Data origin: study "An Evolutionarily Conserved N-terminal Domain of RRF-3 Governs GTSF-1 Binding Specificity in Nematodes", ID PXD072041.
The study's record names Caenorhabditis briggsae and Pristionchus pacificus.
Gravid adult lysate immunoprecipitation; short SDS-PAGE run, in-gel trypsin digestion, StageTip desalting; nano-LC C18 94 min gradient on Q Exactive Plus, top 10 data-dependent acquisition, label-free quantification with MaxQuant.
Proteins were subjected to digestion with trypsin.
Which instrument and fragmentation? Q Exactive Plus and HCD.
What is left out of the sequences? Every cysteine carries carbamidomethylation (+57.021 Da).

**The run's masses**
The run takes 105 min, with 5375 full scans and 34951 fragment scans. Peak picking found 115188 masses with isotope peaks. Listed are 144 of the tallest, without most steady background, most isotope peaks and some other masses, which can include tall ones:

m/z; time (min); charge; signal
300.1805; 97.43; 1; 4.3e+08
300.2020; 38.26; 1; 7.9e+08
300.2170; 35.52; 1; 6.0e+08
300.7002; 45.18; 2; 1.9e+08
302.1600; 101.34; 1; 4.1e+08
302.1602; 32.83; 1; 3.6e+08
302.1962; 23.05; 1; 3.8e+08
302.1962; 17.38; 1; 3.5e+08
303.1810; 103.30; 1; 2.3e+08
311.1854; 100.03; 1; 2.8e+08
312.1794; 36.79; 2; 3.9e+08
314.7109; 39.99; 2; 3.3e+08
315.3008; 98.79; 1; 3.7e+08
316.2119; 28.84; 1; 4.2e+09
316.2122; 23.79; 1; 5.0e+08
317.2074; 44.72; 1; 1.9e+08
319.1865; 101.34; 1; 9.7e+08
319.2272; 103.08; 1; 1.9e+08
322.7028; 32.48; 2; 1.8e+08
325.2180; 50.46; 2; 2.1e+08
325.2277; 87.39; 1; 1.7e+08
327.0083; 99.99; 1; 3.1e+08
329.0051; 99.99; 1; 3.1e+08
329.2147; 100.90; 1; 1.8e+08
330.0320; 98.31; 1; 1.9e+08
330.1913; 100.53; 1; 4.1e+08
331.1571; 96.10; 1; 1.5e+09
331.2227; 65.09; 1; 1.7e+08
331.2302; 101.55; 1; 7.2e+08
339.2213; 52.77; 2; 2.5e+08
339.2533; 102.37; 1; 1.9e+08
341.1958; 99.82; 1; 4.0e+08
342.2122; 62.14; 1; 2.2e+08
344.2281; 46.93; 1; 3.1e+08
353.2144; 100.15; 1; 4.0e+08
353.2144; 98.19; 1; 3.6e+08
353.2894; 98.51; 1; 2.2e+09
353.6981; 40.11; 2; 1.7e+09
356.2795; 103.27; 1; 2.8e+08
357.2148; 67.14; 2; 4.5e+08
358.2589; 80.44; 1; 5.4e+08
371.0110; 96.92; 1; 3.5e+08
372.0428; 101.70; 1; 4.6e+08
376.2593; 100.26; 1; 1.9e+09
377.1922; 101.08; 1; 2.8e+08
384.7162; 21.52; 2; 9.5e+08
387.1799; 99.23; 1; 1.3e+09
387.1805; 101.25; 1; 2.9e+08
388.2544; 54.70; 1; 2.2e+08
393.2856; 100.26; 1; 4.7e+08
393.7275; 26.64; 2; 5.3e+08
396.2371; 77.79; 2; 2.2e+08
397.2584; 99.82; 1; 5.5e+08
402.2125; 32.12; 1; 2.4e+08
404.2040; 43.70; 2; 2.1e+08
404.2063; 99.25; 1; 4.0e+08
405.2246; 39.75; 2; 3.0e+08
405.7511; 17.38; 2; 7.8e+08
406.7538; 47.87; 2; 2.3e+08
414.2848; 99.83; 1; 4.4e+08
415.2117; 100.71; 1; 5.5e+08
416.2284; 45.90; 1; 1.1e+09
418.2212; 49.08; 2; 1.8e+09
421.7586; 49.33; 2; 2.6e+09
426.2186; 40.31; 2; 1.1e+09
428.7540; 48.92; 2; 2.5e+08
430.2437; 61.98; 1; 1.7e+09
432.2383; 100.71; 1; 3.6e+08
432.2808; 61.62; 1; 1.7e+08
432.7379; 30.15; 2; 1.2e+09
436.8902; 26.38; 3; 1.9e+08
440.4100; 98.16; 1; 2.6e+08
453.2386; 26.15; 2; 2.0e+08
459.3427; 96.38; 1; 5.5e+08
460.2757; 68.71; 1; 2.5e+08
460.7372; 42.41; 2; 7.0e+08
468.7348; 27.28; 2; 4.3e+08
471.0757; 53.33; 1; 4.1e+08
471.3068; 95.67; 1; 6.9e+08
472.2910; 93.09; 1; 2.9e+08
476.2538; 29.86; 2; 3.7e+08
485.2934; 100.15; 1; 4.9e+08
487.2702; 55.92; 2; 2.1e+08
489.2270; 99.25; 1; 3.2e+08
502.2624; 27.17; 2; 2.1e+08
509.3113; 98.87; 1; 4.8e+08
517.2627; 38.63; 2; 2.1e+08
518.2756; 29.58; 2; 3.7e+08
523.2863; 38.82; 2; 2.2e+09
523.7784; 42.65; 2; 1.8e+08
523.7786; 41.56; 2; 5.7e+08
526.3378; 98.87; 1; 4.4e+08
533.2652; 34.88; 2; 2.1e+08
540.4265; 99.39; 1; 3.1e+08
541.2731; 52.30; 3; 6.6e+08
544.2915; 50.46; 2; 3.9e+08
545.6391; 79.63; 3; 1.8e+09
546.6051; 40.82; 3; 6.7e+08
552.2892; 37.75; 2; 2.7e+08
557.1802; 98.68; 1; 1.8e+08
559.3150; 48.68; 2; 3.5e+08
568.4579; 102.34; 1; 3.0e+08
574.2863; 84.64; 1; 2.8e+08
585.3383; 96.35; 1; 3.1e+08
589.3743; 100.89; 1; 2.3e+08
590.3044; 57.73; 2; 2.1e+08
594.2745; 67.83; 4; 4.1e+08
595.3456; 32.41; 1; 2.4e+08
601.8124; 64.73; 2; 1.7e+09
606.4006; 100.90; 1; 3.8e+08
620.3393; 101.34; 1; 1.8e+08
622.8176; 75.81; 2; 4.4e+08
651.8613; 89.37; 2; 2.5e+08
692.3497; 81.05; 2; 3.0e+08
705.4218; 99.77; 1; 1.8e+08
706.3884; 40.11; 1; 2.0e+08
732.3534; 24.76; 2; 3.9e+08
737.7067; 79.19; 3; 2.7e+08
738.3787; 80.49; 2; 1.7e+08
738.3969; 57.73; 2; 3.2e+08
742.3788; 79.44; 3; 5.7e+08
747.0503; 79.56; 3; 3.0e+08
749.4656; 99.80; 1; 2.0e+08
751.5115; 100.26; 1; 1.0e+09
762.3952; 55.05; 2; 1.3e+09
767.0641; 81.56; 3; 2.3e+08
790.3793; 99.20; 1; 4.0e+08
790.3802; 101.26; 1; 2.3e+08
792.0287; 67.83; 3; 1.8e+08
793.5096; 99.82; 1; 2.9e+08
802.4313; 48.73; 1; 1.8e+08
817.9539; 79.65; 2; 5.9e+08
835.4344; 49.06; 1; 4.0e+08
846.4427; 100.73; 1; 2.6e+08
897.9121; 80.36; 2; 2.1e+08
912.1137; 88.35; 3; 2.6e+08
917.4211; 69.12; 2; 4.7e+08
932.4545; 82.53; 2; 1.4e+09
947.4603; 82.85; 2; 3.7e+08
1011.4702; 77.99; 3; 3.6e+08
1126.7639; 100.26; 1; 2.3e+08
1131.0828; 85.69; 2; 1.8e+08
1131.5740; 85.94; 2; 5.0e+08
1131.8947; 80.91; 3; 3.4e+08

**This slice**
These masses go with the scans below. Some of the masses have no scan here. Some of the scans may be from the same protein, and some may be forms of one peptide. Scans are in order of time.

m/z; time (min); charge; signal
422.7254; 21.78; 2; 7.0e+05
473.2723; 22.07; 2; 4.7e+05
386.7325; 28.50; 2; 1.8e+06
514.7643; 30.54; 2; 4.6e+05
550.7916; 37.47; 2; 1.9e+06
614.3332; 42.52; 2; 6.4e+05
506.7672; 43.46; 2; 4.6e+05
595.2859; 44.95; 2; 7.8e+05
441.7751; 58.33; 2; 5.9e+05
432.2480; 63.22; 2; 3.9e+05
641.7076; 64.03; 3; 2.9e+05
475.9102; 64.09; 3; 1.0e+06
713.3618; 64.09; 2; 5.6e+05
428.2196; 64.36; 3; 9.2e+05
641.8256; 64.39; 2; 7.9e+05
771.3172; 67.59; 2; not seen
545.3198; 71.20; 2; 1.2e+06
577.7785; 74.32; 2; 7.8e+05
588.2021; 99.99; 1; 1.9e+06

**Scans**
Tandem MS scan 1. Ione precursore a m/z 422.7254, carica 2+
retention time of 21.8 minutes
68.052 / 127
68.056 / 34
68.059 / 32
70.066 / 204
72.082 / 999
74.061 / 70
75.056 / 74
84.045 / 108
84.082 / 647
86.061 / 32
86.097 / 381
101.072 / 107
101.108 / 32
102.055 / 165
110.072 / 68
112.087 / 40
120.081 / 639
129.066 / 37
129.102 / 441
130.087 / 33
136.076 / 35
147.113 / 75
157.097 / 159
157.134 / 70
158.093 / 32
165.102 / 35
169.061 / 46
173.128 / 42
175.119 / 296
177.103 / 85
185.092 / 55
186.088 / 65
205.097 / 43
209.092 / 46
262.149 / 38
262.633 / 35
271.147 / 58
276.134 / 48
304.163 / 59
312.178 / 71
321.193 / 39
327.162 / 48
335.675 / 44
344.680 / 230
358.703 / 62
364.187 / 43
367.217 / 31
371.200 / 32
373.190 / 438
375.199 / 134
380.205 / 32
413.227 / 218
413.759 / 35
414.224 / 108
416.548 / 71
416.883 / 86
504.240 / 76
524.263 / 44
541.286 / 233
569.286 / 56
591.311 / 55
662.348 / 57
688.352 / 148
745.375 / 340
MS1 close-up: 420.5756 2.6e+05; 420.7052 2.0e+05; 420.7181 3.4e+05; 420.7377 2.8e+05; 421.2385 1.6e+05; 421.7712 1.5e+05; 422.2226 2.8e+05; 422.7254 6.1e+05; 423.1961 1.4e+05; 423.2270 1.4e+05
Top hit: VGFQTHR (0.99)
From: alpha,alpha-trehalose-phosphate synthase (UDP-forming) (WBGene00108301, A0A8R1UBY0, Pristionchus pacificus)
What each peak is: 72.082 [imm. V]; 74.061 [imm. T]; 84.045 [imm. Q-NH3]; 101.072 [imm. Q]; 110.072 [imm. H]; 112.087 [imm. R-NH3]; 120.081 [imm. F]; 129.102 [a2]; 157.097 [b2]; 158.093 [y1-NH3]; 175.119 [y1]; 177.103 [internal GF-CO]; 205.097 [internal GF]; 262.633 [y4-NH3 2+]; 271.147 [y4 2+]; 276.134 [internal FQ]; 304.163 [b3]; 312.178 [y2]; 344.680 [y5 2+]; 364.187 [y6-H2O 2+]; 373.190 [y6 2+]; 413.227 [y3]; 524.263 [y4-NH3]; 541.286 [y4]; 688.352 [y5]; 745.375 [y6]

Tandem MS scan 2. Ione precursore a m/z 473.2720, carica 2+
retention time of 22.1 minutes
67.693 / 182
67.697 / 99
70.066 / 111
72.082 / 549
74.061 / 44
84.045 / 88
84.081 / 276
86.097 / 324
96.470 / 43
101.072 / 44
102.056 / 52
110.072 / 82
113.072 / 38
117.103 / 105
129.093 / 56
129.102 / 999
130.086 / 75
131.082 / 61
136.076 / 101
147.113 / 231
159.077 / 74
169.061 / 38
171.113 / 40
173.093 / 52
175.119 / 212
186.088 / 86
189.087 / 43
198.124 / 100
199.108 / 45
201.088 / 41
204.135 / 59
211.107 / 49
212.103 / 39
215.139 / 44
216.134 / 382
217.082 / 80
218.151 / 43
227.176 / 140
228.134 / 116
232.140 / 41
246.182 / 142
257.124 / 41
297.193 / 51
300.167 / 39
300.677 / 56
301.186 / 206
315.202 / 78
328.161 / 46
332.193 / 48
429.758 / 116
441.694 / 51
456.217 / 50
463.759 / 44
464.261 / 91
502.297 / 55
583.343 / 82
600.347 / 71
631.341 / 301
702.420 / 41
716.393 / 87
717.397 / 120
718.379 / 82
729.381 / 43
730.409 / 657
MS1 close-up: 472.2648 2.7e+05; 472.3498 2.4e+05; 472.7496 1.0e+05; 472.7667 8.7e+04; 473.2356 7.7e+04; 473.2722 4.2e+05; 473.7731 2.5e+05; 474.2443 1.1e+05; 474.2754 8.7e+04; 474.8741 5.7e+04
Top hit: SKVEEVVR (0.85)
From: alpha,alpha-trehalose-phosphate synthase (UDP-forming) (WBGene00108301, A0A8R1UBY0, Pristionchus pacificus)
What each peak is: 72.082 [imm. V]; 84.045 [imm. E-H2O]; 84.081 [imm. K-NH3]; 102.056 [imm. E]; 175.119 [y1]; 198.124 [b2-H2O]; 199.108 [b2-NH3]; 216.134 [b2]; 297.193 [b3-H2O]; 315.202 [b3]; 429.758 [y7 2+]; 464.261 [parent-H2O 2+]; 502.297 [y4]; 631.341 [y5]; 730.409 [y6]

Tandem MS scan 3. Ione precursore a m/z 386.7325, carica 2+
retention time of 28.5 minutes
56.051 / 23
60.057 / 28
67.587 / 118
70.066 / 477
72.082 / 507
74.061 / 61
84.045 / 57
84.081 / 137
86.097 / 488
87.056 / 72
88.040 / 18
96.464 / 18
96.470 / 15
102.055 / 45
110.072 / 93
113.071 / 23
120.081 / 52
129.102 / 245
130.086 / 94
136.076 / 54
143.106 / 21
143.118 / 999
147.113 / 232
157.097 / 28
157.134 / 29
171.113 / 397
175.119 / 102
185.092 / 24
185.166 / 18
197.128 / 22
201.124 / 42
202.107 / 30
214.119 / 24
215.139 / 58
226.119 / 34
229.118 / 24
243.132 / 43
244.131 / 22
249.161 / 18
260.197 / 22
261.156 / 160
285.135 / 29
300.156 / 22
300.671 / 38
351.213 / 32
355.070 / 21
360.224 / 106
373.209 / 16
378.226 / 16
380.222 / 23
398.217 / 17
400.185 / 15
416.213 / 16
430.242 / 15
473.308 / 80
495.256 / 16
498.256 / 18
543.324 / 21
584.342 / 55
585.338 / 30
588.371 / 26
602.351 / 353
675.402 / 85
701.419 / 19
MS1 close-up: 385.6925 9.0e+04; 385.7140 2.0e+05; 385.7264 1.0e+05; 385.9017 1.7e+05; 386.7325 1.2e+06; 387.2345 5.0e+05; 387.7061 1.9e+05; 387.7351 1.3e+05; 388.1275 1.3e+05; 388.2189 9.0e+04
Top hit: AVEIVNK (0.99)
From: Fatty-acid and retinol-binding protein 1 (WBGene00277300, H3F100, Pristionchus pacificus)
What each peak is: 72.082 [imm. V]; 84.045 [imm. E-H2O]; 84.081 [imm. K-NH3]; 86.097 [imm. L/I]; 87.056 [imm. N]; 102.055 [imm. E]; 129.102 [y1-H2O]; 130.086 [y1-NH3]; 143.118 [a2]; 147.113 [y1]; 171.113 [b2]; 201.124 [internal VE-CO]; 214.119 [internal VN]; 215.139 [internal EI-CO]; 229.118 [internal VE]; 243.132 [internal EI]; 244.131 [y2-NH3]; 261.156 [y2]; 300.156 [b3]; 351.213 [y6 2+]; 360.224 [y3]; 473.308 [y4]; 584.342 [y5-H2O]; 602.351 [y5]; 701.419 [y6]

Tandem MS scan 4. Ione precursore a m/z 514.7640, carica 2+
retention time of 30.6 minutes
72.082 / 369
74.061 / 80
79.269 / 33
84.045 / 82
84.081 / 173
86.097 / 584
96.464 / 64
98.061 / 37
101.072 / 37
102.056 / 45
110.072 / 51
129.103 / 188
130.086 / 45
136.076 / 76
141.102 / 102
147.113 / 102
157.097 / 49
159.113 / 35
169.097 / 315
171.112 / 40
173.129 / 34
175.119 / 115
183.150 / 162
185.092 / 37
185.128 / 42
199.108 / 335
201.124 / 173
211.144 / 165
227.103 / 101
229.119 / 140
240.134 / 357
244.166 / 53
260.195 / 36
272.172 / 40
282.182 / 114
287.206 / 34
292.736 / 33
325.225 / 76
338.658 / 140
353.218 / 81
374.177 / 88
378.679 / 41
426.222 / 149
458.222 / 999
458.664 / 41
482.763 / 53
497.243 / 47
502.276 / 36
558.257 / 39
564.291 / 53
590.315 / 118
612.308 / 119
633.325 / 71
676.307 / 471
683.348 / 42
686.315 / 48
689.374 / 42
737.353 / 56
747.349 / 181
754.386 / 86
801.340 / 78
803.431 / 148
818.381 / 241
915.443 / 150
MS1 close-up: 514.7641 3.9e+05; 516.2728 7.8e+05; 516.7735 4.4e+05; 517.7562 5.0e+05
Top hit: IPAAPEQM[+15.9949]R (0.70)
From: Beta-ureidopropionase (WBGene00273798, A0A2A6B5N9, Pristionchus pacificus), if the peptide is right
What each peak is: 84.045 [imm. E-H2O]; 86.097 [imm. L/I]; 101.072 [imm. Q]; 102.056 [imm. E]; 141.102 [internal PA-CO]; 169.097 [internal PA]; 175.119 [y1]; 183.150 [a2]; 199.108 [internal PE-CO]; 211.144 [b2]; 227.103 [internal PE]; 240.134 [internal PAA]; 282.182 [b3]; 325.225 [a4]; 338.658 [y5 2+]; 353.218 [b4]; 374.177 [y6 2+]; 426.222 [y8-CH4SO 2+]; 458.222 [y8 2+]; 482.763 [parent-CH4SO 2+]; 612.308 [y5-CH4SO]; 676.307 [y5]; 683.348 [y6-CH4SO]; 747.349 [y6]; 754.386 [y7-CH4SO]; 818.381 [y7]; 915.443 [y8]

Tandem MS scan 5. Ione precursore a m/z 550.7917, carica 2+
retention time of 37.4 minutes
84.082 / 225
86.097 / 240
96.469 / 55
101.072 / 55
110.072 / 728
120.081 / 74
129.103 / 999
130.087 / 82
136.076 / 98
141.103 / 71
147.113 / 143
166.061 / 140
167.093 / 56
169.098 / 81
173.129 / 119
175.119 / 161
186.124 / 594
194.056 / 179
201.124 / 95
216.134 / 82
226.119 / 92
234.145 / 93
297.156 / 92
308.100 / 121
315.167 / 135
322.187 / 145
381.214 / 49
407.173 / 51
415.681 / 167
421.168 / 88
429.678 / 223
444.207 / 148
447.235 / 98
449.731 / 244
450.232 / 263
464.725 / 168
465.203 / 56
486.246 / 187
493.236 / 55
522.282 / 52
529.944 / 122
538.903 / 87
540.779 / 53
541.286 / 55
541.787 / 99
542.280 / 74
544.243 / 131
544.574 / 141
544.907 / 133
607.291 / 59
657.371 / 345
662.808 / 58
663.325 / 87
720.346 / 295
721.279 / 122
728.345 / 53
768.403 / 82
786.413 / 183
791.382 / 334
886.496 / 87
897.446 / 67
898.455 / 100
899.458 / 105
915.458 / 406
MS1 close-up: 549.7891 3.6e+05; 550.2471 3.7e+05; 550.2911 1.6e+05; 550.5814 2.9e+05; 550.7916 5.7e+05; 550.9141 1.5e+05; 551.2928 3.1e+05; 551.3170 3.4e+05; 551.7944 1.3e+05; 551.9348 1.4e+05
Top hit: GKEEPRGEAK (0.40); else KGEEPRGEAK (0.05)
What each peak is, taking the likeliest candidate: 84.082 [imm. K-NH3]; 129.103 [y1-H2O]; 130.087 [y1-NH3]; 147.113 [y1]; 169.098 [b2-NH3]; 186.124 [b2]; 201.124 [y2-NH3]; 297.156 [b3-H2O]; 315.167 [b3]; 444.207 [b4]; 522.282 [y9 2+]; 541.787 [parent-H2O 2+]; 542.280 [parent-NH3 2+]; 657.371 [y6]; 768.403 [y7-H2O]; 786.413 [y7]; 897.446 [y8-H2O]; 915.458 [y8]

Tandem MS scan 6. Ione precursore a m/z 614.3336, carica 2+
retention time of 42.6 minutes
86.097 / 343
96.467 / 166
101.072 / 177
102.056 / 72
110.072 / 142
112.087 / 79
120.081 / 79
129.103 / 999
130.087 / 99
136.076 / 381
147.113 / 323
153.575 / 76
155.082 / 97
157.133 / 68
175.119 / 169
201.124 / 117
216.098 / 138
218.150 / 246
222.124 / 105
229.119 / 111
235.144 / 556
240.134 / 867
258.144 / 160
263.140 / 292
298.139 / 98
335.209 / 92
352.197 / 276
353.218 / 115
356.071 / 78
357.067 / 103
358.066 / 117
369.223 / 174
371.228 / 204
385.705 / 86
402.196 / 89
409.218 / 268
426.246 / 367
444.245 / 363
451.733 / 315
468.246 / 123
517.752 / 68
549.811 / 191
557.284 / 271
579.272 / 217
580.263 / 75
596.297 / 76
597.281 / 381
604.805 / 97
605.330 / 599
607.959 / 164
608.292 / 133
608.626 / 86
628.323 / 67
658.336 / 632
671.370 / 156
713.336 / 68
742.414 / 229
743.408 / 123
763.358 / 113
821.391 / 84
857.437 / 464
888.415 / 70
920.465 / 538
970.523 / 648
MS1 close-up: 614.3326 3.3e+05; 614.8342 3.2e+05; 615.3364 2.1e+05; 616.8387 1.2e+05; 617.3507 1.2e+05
Top hit: EKLDALNPEAK (0.99)
From: Fatty-acid and retinol-binding protein 1 (WBGene00277300, H3F100, Pristionchus pacificus)
What each peak is: 86.097 [imm. L/I]; 102.056 [a1]; 129.103 [y1-H2O]; 130.087 [y1-NH3]; 147.113 [y1]; 201.124 [y2-NH3]; 218.150 [y2]; 240.134 [b2-H2O]; 258.144 [b2]; 298.139 [internal PEA]; 353.218 [b3-H2O]; 371.228 [b3]; 444.245 [y4]; 468.246 [b4-H2O]; 549.811 [y10 2+]; 605.330 [parent-H2O 2+]; 671.370 [y6]; 742.414 [y7]; 857.437 [y8]; 970.523 [y9]

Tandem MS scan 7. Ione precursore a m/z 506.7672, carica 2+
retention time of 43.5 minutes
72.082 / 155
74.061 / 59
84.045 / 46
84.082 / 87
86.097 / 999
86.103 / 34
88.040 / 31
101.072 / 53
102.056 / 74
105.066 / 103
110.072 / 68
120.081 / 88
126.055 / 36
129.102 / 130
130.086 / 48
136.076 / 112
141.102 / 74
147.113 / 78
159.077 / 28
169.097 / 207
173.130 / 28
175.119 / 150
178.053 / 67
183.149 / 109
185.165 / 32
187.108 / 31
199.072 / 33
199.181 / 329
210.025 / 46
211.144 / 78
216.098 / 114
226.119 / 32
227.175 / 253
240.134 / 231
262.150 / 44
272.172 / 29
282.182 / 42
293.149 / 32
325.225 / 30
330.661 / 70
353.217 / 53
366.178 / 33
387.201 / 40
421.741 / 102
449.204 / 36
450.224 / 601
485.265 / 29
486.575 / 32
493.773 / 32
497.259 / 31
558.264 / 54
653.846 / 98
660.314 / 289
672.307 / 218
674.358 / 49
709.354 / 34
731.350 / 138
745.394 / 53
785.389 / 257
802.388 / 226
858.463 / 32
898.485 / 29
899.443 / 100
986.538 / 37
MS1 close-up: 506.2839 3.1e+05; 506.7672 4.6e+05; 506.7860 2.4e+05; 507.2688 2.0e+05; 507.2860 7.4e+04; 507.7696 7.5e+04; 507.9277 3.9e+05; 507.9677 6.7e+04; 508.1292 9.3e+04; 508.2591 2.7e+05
Top hit: IPAAPEQMR (0.75)
From: Beta-ureidopropionase (WBGene00273798, A0A2A6B5N9, Pristionchus pacificus), if the peptide is right
What each peak is: 84.045 [imm. E-H2O]; 86.097 [imm. L/I]; 101.072 [imm. Q]; 102.056 [imm. E]; 141.102 [internal PA-CO]; 169.097 [internal PA]; 175.119 [y1]; 183.149 [a2]; 211.144 [b2]; 240.134 [internal PAA]; 282.182 [b3]; 325.225 [a4]; 330.661 [y5 2+]; 353.217 [b4]; 366.178 [y6 2+]; 450.224 [y8 2+]; 660.314 [y5]; 731.350 [y6]; 802.388 [y7]; 899.443 [y8]

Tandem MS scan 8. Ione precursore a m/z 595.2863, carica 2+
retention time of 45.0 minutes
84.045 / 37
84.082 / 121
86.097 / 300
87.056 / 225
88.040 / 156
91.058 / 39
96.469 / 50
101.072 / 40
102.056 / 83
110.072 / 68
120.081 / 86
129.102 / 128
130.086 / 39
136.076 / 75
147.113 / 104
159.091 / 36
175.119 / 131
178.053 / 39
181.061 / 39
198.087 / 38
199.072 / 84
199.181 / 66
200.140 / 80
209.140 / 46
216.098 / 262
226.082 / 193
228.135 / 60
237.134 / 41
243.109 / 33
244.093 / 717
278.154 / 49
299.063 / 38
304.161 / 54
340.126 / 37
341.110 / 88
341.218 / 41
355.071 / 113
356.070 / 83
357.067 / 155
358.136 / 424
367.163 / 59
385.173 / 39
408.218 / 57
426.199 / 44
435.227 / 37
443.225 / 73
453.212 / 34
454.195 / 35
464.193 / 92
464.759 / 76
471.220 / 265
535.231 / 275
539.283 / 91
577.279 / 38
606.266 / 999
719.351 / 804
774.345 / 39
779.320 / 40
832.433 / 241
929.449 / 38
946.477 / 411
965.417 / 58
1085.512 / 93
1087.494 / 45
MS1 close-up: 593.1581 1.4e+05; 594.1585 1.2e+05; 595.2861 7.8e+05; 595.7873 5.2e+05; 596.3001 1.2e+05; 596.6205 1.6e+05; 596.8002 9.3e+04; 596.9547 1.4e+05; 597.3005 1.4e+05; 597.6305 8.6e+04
Top hit: NENLIAACER (0.99)
From: 2,3-bisphosphoglycerate-independent phosphoglycerate mutase (WBGene00098915, A0A2A6BMF0, Pristionchus pacificus)
What each peak is: 84.045 [imm. E-H2O]; 86.097 [imm. L/I]; 87.056 [a1]; 102.056 [imm. E]; 175.119 [y1]; 200.140 [internal NL-CO]; 216.098 [a2]; 226.082 [b2-H2O]; 228.135 [internal NL]; 244.093 [b2]; 304.161 [y2]; 340.126 [b3-H2O]; 341.110 [b3-NH3]; 341.218 [internal NLI]; 358.136 [b3]; 443.225 [a4]; 453.212 [b4-H2O]; 454.195 [b4-NH3]; 464.193 [y3]; 471.220 [b4]; 535.231 [y4]; 606.266 [y5]; 719.351 [y6]; 832.433 [y7]; 929.449 [y8-NH3]; 946.477 [y8]

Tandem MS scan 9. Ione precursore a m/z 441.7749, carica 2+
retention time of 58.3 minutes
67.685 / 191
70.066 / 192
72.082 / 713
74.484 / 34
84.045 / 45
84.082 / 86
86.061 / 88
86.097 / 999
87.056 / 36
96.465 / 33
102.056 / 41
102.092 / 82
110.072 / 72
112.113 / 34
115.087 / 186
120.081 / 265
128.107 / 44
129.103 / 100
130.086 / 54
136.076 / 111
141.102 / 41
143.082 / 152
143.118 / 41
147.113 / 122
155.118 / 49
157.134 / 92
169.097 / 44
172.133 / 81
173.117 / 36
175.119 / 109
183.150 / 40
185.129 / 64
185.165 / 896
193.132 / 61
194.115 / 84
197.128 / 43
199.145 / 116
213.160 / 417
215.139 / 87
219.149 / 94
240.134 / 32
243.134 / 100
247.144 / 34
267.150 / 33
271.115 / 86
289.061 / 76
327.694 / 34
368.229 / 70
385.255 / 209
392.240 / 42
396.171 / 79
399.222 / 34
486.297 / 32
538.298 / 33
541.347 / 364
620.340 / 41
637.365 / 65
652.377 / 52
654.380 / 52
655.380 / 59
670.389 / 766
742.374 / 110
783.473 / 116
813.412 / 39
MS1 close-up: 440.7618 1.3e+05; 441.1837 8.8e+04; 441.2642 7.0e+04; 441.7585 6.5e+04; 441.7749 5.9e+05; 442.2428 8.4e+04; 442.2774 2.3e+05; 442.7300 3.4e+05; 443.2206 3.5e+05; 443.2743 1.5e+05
Top hit: VLEGVPIR (0.99)
From: alpha,alpha-trehalose-phosphate synthase (UDP-forming) (WBGene00108301, A0A8R1UBY0, Pristionchus pacificus)
What each peak is: 70.066 [imm. P]; 72.082 [imm. V]; 84.045 [imm. E-H2O]; 86.097 [imm. L/I]; 102.056 [imm. E]; 175.119 [y1]; 185.165 [a2]; 197.128 [internal VP]; 213.160 [b2]; 215.139 [internal LE-CO]; 243.134 [internal LE]; 368.229 [y3-NH3]; 385.255 [y3]; 392.240 [y7 2+]; 399.222 [b4]; 541.347 [y5]; 652.377 [y6-H2O]; 670.389 [y6]; 783.473 [y7]

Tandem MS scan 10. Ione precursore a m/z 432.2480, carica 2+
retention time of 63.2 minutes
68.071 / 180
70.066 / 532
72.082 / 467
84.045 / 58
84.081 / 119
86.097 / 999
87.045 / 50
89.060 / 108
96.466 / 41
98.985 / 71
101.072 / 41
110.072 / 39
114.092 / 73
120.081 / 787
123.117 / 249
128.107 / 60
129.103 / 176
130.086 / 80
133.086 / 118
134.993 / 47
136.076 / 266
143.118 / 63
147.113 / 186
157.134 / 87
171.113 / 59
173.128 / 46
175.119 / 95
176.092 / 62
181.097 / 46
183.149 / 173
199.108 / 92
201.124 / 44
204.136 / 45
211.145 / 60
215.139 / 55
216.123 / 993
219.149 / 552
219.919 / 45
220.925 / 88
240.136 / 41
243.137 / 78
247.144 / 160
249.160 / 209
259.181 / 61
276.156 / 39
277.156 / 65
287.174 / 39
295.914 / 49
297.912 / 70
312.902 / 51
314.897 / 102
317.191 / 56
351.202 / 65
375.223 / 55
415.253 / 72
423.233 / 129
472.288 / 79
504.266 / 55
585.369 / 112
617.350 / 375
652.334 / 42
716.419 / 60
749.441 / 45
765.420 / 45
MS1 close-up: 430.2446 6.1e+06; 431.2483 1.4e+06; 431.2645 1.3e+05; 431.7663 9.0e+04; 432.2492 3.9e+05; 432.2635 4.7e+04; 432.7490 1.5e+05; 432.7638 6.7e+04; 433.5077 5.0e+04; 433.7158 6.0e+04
Top hit: FVLEVEK (0.99)
From: alpha,alpha-trehalose-phosphate synthase (UDP-forming) (WBGene00108301, A0A8R1UBY0, Pristionchus pacificus)
What each peak is: 72.082 [imm. V]; 84.045 [imm. E-H2O]; 84.081 [imm. K-NH3]; 86.097 [imm. L/I]; 120.081 [imm. F]; 129.103 [y1-H2O]; 130.086 [y1-NH3]; 147.113 [y1]; 219.149 [a2]; 247.144 [b2]; 276.156 [y2]; 375.223 [y3]; 504.266 [y4]; 617.350 [y5]; 716.419 [y6]

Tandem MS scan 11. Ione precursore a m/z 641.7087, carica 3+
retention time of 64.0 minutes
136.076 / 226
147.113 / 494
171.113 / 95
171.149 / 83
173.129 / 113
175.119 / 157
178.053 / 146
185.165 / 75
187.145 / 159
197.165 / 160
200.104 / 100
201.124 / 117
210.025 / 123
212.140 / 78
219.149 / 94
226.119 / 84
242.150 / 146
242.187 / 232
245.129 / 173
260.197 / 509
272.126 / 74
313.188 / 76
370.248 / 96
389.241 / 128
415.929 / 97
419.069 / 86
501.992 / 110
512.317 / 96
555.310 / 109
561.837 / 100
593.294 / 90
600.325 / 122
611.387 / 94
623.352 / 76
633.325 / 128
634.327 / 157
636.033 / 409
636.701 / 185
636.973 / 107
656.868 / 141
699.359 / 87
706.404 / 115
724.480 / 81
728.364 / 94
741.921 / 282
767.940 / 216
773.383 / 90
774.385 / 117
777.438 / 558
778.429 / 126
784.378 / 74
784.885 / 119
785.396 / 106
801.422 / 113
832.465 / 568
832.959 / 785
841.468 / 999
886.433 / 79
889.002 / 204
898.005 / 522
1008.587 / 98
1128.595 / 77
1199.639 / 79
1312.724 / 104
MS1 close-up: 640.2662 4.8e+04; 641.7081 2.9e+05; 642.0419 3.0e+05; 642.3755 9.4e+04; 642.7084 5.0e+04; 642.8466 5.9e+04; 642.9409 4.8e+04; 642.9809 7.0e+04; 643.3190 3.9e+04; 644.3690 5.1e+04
Top hit: KIQAAVIAGNRPSLDELK (0.99)
From: Fatty-acid and retinol-binding protein 1 (WBGene00277300, H3F100, Pristionchus pacificus)
What each peak is: 147.113 [y1]; 171.113 [internal AV]; 173.129 [internal SL-CO]; 200.104 [internal QA]; 201.124 [internal SL]; 212.140 [b4-H2O 2+]; 242.150 [internal IQ]; 242.187 [b2]; 260.197 [y2]; 313.188 [internal IQA]; 370.248 [b3]; 389.241 [y3]; 512.317 [b5]; 561.837 [b11 2+]; 600.325 [y11 2+]; 611.387 [b6]; 636.033 [parent-NH3 3+]; 656.868 [y12 2+]; 706.404 [y13 2+]; 724.480 [b7]; 741.921 [y14 2+]; 767.940 [b15 2+]; 777.438 [y15 2+]; 832.465 [b16 2+]; 832.959 [y16-NH3 2+]; 841.468 [y16 2+]; 889.002 [b17 2+]; 898.005 [y17 2+]; 1128.595 [y10]; 1199.639 [y11]; 1312.724 [y12]

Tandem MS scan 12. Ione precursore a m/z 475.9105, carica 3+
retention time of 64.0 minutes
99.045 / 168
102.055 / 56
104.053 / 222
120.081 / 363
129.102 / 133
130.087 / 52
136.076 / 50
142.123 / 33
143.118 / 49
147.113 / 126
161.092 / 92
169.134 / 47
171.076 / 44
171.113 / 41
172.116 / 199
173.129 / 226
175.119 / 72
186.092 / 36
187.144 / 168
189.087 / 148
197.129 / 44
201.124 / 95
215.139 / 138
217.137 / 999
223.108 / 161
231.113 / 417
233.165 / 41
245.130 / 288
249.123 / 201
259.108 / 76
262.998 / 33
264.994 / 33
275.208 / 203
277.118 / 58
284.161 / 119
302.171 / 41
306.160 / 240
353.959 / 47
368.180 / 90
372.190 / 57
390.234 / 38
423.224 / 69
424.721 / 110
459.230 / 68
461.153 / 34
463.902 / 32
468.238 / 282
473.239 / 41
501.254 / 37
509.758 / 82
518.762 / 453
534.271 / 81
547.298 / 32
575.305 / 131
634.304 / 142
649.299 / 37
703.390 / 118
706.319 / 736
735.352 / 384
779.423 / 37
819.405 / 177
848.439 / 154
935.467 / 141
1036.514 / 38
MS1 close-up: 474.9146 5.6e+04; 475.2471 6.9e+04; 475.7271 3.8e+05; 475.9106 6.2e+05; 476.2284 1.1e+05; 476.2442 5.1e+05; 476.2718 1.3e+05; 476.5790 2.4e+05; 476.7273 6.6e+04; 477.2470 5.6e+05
Top hit: EFLTSLTDEDKK (0.99)
From: Fatty-acid and retinol-binding protein 1 (WBGene00277300, H3F100, Pristionchus pacificus)
What each peak is: 102.055 [a1]; 120.081 [imm. F]; 129.102 [y1-H2O]; 130.087 [y1-NH3]; 147.113 [y1]; 249.123 [a2]; 259.108 [b2-H2O]; 275.208 [y2]; 277.118 [b2]; 284.161 [internal LTS-H2O]; 302.171 [internal LTS]; 368.180 [y6 2+]; 372.190 [b3-H2O]; 390.234 [y3]; 424.721 [y7 2+]; 459.230 [y8-H2O 2+]; 461.153 [internal TDED]; 468.238 [y8 2+]; 473.239 [b4-H2O]; 509.758 [y9-H2O 2+]; 518.762 [y9 2+]; 575.305 [y10 2+]; 634.304 [y5]; 735.352 [y6]; 848.439 [y7]; 935.467 [y8]; 1036.514 [y9]

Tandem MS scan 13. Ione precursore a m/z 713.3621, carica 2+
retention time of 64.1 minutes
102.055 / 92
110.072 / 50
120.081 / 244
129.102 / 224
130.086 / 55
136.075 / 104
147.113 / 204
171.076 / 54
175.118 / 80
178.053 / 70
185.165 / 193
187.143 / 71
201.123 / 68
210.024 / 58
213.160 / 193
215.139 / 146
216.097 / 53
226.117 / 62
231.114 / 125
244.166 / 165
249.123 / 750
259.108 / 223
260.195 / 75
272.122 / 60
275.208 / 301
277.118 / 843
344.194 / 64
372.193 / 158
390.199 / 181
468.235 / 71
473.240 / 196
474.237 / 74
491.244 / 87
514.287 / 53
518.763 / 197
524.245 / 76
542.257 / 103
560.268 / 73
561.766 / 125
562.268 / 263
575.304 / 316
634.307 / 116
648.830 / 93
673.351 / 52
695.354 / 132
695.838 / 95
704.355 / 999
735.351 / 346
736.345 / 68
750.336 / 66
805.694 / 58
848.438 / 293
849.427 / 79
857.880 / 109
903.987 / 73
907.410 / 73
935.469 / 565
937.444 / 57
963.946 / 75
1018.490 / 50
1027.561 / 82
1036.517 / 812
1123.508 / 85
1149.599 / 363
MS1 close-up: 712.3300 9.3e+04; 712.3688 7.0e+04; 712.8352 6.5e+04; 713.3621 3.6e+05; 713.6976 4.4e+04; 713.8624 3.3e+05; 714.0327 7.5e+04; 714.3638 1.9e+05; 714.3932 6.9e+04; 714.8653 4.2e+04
Same neutral mass as scan 12, in a different charge state and at about the same time. Shared peaks include scan 12's y5, y6, y7, y8, y8 2+, y9, y9 2+ and y10 2+.
Top hit: EFLTSLTDEDKK (0.99)
From: Fatty-acid and retinol-binding protein 1 (WBGene00277300, H3F100, Pristionchus pacificus)
What each peak is: 102.055 [a1]; 120.081 [imm. F]; 129.102 [y1-H2O]; 130.086 [y1-NH3]; 147.113 [y1]; 187.143 [internal LT-CO]; 201.123 [internal SL]; 215.139 [internal LT]; 249.123 [a2]; 259.108 [b2-H2O]; 275.208 [y2]; 277.118 [b2]; 372.193 [b3-H2O]; 390.199 [b3]; 468.235 [y8 2+]; 473.240 [b4-H2O]; 491.244 [b4]; 518.763 [y9 2+]; 560.268 [b5-H2O]; 575.304 [y10 2+]; 634.307 [y5]; 648.830 [y11 2+]; 673.351 [b6-H2O]; 704.355 [parent-H2O 2+]; 735.351 [y6]; 848.438 [y7]; 935.469 [y8]; 1036.517 [y9]; 1149.599 [y10]

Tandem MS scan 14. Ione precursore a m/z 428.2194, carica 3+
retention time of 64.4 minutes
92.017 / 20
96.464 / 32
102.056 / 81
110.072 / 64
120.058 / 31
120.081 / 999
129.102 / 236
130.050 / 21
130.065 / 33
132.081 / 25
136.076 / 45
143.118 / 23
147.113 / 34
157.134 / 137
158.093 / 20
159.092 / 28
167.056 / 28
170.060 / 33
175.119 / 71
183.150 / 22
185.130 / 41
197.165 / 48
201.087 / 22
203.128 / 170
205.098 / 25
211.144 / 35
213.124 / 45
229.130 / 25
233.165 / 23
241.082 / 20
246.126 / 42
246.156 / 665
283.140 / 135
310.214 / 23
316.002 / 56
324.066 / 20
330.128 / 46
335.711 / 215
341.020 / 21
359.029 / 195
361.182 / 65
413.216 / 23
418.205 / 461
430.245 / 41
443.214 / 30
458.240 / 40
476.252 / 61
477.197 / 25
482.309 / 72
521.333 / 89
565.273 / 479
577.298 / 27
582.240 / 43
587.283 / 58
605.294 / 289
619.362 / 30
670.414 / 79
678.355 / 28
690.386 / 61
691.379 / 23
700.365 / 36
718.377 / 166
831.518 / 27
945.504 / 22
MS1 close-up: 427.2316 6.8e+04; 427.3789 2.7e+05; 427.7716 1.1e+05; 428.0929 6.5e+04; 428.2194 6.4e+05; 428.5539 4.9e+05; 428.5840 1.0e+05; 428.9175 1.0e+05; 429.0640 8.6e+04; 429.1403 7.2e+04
Top hit: KFAEEIFGDAR (0.99)
From: Fatty-acid and retinol-binding protein 1 (WBGene00277300, H3F100, Pristionchus pacificus)
What each peak is: 102.056 [imm. E]; 120.081 [imm. F]; 158.093 [y1-NH3]; 175.119 [y1]; 201.087 [internal AE]; 205.098 [internal FG]; 229.130 [y2-NH3]; 246.156 [y2]; 283.140 [y5 2+]; 330.128 [internal AEE]; 361.182 [y3]; 418.205 [y4]; 443.214 [internal AEEI]; 458.240 [b4-H2O]; 476.252 [b4]; 477.197 [internal FAEE]; 565.273 [y5]; 577.298 [a5]; 587.283 [b5-H2O]; 605.294 [b5]; 678.355 [y6]; 690.386 [a6]; 700.365 [b6-H2O]; 718.377 [b6]

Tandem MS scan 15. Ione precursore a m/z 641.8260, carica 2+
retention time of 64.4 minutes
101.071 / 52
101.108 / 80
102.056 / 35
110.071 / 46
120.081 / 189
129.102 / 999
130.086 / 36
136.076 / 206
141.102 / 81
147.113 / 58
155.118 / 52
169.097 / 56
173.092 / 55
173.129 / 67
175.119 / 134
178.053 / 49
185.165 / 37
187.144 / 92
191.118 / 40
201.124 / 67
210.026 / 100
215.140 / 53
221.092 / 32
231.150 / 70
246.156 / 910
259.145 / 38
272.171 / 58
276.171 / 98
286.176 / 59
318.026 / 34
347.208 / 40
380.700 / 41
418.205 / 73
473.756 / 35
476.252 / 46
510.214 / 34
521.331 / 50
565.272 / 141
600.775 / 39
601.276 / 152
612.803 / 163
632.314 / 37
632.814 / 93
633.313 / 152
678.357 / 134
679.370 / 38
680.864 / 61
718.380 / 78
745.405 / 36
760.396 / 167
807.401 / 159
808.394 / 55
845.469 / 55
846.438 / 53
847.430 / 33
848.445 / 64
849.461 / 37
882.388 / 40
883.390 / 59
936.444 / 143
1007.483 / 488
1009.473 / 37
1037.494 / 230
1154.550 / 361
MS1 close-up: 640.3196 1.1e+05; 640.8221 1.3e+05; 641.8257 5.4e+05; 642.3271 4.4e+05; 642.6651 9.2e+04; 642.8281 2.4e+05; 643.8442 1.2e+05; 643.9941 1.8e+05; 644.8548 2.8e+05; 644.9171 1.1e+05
Same neutral mass as scan 14, in a different charge state and at about the same time. Shared peaks include that scan's b4, b6, y1, y2, y4, y5 and y6.
Top hit: KFAEEIFGDAR (0.99)
From: Fatty-acid and retinol-binding protein 1 (WBGene00277300, H3F100, Pristionchus pacificus)
What each peak is: 101.108 [a1]; 102.056 [imm. E]; 120.081 [imm. F]; 175.119 [y1]; 246.156 [y2]; 259.145 [b2-NH3]; 276.171 [b2]; 347.208 [b3]; 418.205 [y4]; 476.252 [b4]; 565.272 [y5]; 633.313 [parent-NH3 2+]; 678.357 [y6]; 718.380 [b6]; 807.401 [y7]; 847.430 [b7-H2O]; 936.444 [y8]; 1007.483 [y9]; 1037.494 [b9]; 1154.550 [y10]

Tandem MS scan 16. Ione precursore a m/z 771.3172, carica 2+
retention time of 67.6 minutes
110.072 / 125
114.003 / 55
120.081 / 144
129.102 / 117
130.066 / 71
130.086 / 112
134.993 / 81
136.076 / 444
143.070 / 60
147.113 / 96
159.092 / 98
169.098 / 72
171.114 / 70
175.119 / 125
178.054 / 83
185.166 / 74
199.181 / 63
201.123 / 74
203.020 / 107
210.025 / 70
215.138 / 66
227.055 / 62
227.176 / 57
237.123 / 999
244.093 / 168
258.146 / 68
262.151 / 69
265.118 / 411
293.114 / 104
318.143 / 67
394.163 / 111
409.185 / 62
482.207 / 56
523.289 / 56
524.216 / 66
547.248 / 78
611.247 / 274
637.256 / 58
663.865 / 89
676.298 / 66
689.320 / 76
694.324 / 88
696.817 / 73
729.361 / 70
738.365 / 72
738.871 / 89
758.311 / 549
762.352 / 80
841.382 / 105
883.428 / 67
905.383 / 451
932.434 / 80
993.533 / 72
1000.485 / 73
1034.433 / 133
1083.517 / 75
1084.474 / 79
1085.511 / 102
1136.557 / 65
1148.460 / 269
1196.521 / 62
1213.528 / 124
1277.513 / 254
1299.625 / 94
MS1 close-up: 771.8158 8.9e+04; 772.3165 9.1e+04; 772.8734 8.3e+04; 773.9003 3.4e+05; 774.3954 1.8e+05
Top hit: TYENEFFSDM[+15.9949]SR (0.99)
From: Cysteine--tRNA ligase, cytoplasmic (WBGene00093807, A0A2A6BE57, Pristionchus pacificus)
What each peak is: 120.081 [imm. F]; 136.076 [imm. Y]; 175.119 [y1]; 237.123 [a2]; 244.093 [internal EN]; 262.151 [y2]; 265.118 [b2]; 293.114 [internal YE]; 394.163 [b3]; 409.185 [y3]; 524.216 [y4]; 547.248 [y5-CH4SO]; 611.247 [y5]; 637.256 [b5]; 758.311 [y6]; 841.382 [y7-CH4SO]; 905.383 [y7]; 1034.433 [y8]; 1084.474 [y9-CH4SO]; 1148.460 [y9]; 1277.513 [y10]

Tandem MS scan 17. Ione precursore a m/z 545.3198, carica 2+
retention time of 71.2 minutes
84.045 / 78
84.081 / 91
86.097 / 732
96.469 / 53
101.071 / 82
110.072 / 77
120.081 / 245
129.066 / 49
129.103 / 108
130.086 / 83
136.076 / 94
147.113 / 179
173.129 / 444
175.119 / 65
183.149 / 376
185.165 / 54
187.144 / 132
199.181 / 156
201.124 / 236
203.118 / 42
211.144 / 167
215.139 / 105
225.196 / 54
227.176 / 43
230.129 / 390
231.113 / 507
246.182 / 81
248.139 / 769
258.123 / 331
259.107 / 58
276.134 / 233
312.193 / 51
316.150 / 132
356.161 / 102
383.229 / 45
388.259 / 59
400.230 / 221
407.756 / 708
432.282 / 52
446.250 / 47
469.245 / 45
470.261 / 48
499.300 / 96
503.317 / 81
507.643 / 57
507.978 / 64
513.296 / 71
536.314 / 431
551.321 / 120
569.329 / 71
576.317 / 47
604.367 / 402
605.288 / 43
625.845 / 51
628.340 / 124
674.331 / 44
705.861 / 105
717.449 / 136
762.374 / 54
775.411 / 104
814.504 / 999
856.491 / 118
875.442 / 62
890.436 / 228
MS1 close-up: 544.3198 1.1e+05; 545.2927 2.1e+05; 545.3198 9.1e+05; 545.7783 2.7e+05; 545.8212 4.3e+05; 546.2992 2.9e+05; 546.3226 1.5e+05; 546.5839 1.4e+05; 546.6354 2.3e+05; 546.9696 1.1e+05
Top hit: QFPITASVVK (0.99)
From: Fatty-acid and retinol-binding protein 1 (WBGene00277300, H3F100, Pristionchus pacificus)
What each peak is: 84.045 [imm. Q-NH3]; 84.081 [imm. K-NH3]; 86.097 [imm. L/I]; 101.071 [a1]; 120.081 [imm. F]; 129.103 [y1-H2O]; 130.086 [y1-NH3]; 147.113 [y1]; 183.149 [internal PI-CO]; 187.144 [internal IT-CO]; 211.144 [internal PI]; 215.139 [internal IT]; 246.182 [y2]; 248.139 [a2]; 258.123 [b2-H2O]; 259.107 [b2-NH3]; 276.134 [b2]; 312.193 [internal PIT]; 356.161 [b3-NH3]; 383.229 [internal PITA]; 407.756 [y8 2+]; 432.282 [y4]; 469.245 [b4-NH3]; 470.261 [internal PITAS]; 503.317 [y5]; 536.314 [parent-H2O 2+]; 569.329 [internal PITASV]; 604.367 [y6]; 717.449 [y7]; 814.504 [y8]
Probably co-isolated: SLDFEVPAGR, charge 2, m/z 545.78; its peaks: 175.119 [y1]; 201.124 [b2]; 316.150 [b3]; 400.230 [y4]; 499.300 [y5]; 628.340 [y6]; 775.411 [y7]; 890.436 [y8]

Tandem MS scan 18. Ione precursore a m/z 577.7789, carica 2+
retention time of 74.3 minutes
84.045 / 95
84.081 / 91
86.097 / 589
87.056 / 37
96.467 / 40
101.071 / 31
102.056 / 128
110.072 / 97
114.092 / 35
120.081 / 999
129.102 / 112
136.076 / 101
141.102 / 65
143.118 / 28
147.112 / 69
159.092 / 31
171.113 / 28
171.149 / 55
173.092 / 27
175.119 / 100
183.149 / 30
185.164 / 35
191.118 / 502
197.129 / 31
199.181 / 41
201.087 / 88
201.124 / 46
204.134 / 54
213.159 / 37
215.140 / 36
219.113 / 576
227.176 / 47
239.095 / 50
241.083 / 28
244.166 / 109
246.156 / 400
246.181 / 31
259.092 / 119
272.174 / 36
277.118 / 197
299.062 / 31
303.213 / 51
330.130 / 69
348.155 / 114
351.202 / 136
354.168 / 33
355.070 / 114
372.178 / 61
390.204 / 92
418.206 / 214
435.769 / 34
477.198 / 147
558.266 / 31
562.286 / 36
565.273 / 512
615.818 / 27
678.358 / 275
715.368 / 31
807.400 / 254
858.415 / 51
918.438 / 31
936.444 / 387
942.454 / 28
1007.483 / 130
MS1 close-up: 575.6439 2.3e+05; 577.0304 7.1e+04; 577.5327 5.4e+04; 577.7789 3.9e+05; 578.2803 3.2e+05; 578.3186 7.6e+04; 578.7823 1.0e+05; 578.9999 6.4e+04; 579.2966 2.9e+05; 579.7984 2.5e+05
Relative to scan 14, the neutral mass is about 128.09 Da lighter. Recurring here: scan 14's y1, y2, y4, y5 and y6. Moved by the same mass: that scan's b4 to 348.155 (b3 here), b5 to 477.198 (b4 here).
Top hit: FAEEIFGDAR (0.99)
From: Fatty-acid and retinol-binding protein 1 (WBGene00277300, H3F100, Pristionchus pacificus)
What each peak is: 84.045 [imm. E-H2O]; 86.097 [imm. L/I]; 102.056 [imm. E]; 120.081 [imm. F]; 173.092 [internal AE-CO]; 175.119 [y1]; 191.118 [a2]; 201.087 [internal AE]; 219.113 [b2]; 241.083 [internal EE-H2O]; 246.156 [y2]; 259.092 [internal EE]; 330.130 [internal AEE]; 348.155 [b3]; 354.168 [internal EEI-H2O]; 372.178 [internal EEI]; 390.204 [internal EIF]; 418.206 [y4]; 477.198 [b4]; 565.273 [y5]; 678.358 [y6]; 807.400 [y7]; 918.438 [y8-H2O]; 936.444 [y8]; 1007.483 [y9]

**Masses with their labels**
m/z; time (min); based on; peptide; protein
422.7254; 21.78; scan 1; VGFQTHR; alpha,alpha-trehalose-phosphate synthase (UDP-forming) (A0A8R1UBY0)
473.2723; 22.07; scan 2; SKVEEVVR; alpha,alpha-trehalose-phosphate synthase (UDP-forming) (A0A8R1UBY0)
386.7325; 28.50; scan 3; AVEIVNK; Fatty-acid and retinol-binding protein 1 (H3F100)
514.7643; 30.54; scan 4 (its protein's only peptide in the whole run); IPAAPEQM[+15.9949]R (uncertain); Beta-ureidopropionase (A0A2A6B5N9), if the peptide is right (rests on one peptide)
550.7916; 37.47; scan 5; GKEEPRGEAK (only a guess); -
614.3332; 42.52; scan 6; EKLDALNPEAK; Fatty-acid and retinol-binding protein 1 (H3F100)
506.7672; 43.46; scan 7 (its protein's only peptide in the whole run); IPAAPEQMR (uncertain); Beta-ureidopropionase (A0A2A6B5N9), if the peptide is right (rests on one peptide)
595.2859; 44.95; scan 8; NENLIAACER; 2,3-bisphosphoglycerate-independent phosphoglycerate mutase (A0A2A6BMF0)
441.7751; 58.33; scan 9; VLEGVPIR; alpha,alpha-trehalose-phosphate synthase (UDP-forming) (A0A8R1UBY0)
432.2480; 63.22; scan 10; FVLEVEK; alpha,alpha-trehalose-phosphate synthase (UDP-forming) (A0A8R1UBY0)
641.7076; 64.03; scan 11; KIQAAVIAGNRPSLDELK; Fatty-acid and retinol-binding protein 1 (H3F100)
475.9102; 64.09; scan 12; EFLTSLTDEDKK; Fatty-acid and retinol-binding protein 1 (H3F100)
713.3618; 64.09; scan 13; EFLTSLTDEDKK; Fatty-acid and retinol-binding protein 1 (H3F100)
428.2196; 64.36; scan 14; KFAEEIFGDAR; Fatty-acid and retinol-binding protein 1 (H3F100)
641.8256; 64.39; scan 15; KFAEEIFGDAR; Fatty-acid and retinol-binding protein 1 (H3F100)
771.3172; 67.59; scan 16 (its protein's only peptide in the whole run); TYENEFFSDM[+15.9949]SR; Cysteine--tRNA ligase, cytoplasmic (A0A2A6BE57) (rests on one peptide)
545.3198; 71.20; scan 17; QFPITASVVK; Fatty-acid and retinol-binding protein 1 (H3F100)
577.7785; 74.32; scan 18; FAEEIFGDAR; Fatty-acid and retinol-binding protein 1 (H3F100)
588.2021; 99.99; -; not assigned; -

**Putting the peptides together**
- Scans 1, 2, 9 and 10: 4 peptides of alpha,alpha-trehalose-phosphate synthase (UDP-forming) (WBGene00108301, A0A8R1UBY0, Pristionchus pacificus). These scans cover residues 555-561, 566-572, 880-887 and 1286-1293 of its 3121 residues.
- Scans 3, 6, 11, 12, 13, 14, 15, 17 and 18: 7 peptides of Fatty-acid and retinol-binding protein 1 (WBGene00277300, H3F100, Pristionchus pacificus). These scans cover residues 40-51, 93-132, 135-141 and 156-165 of its 181 residues.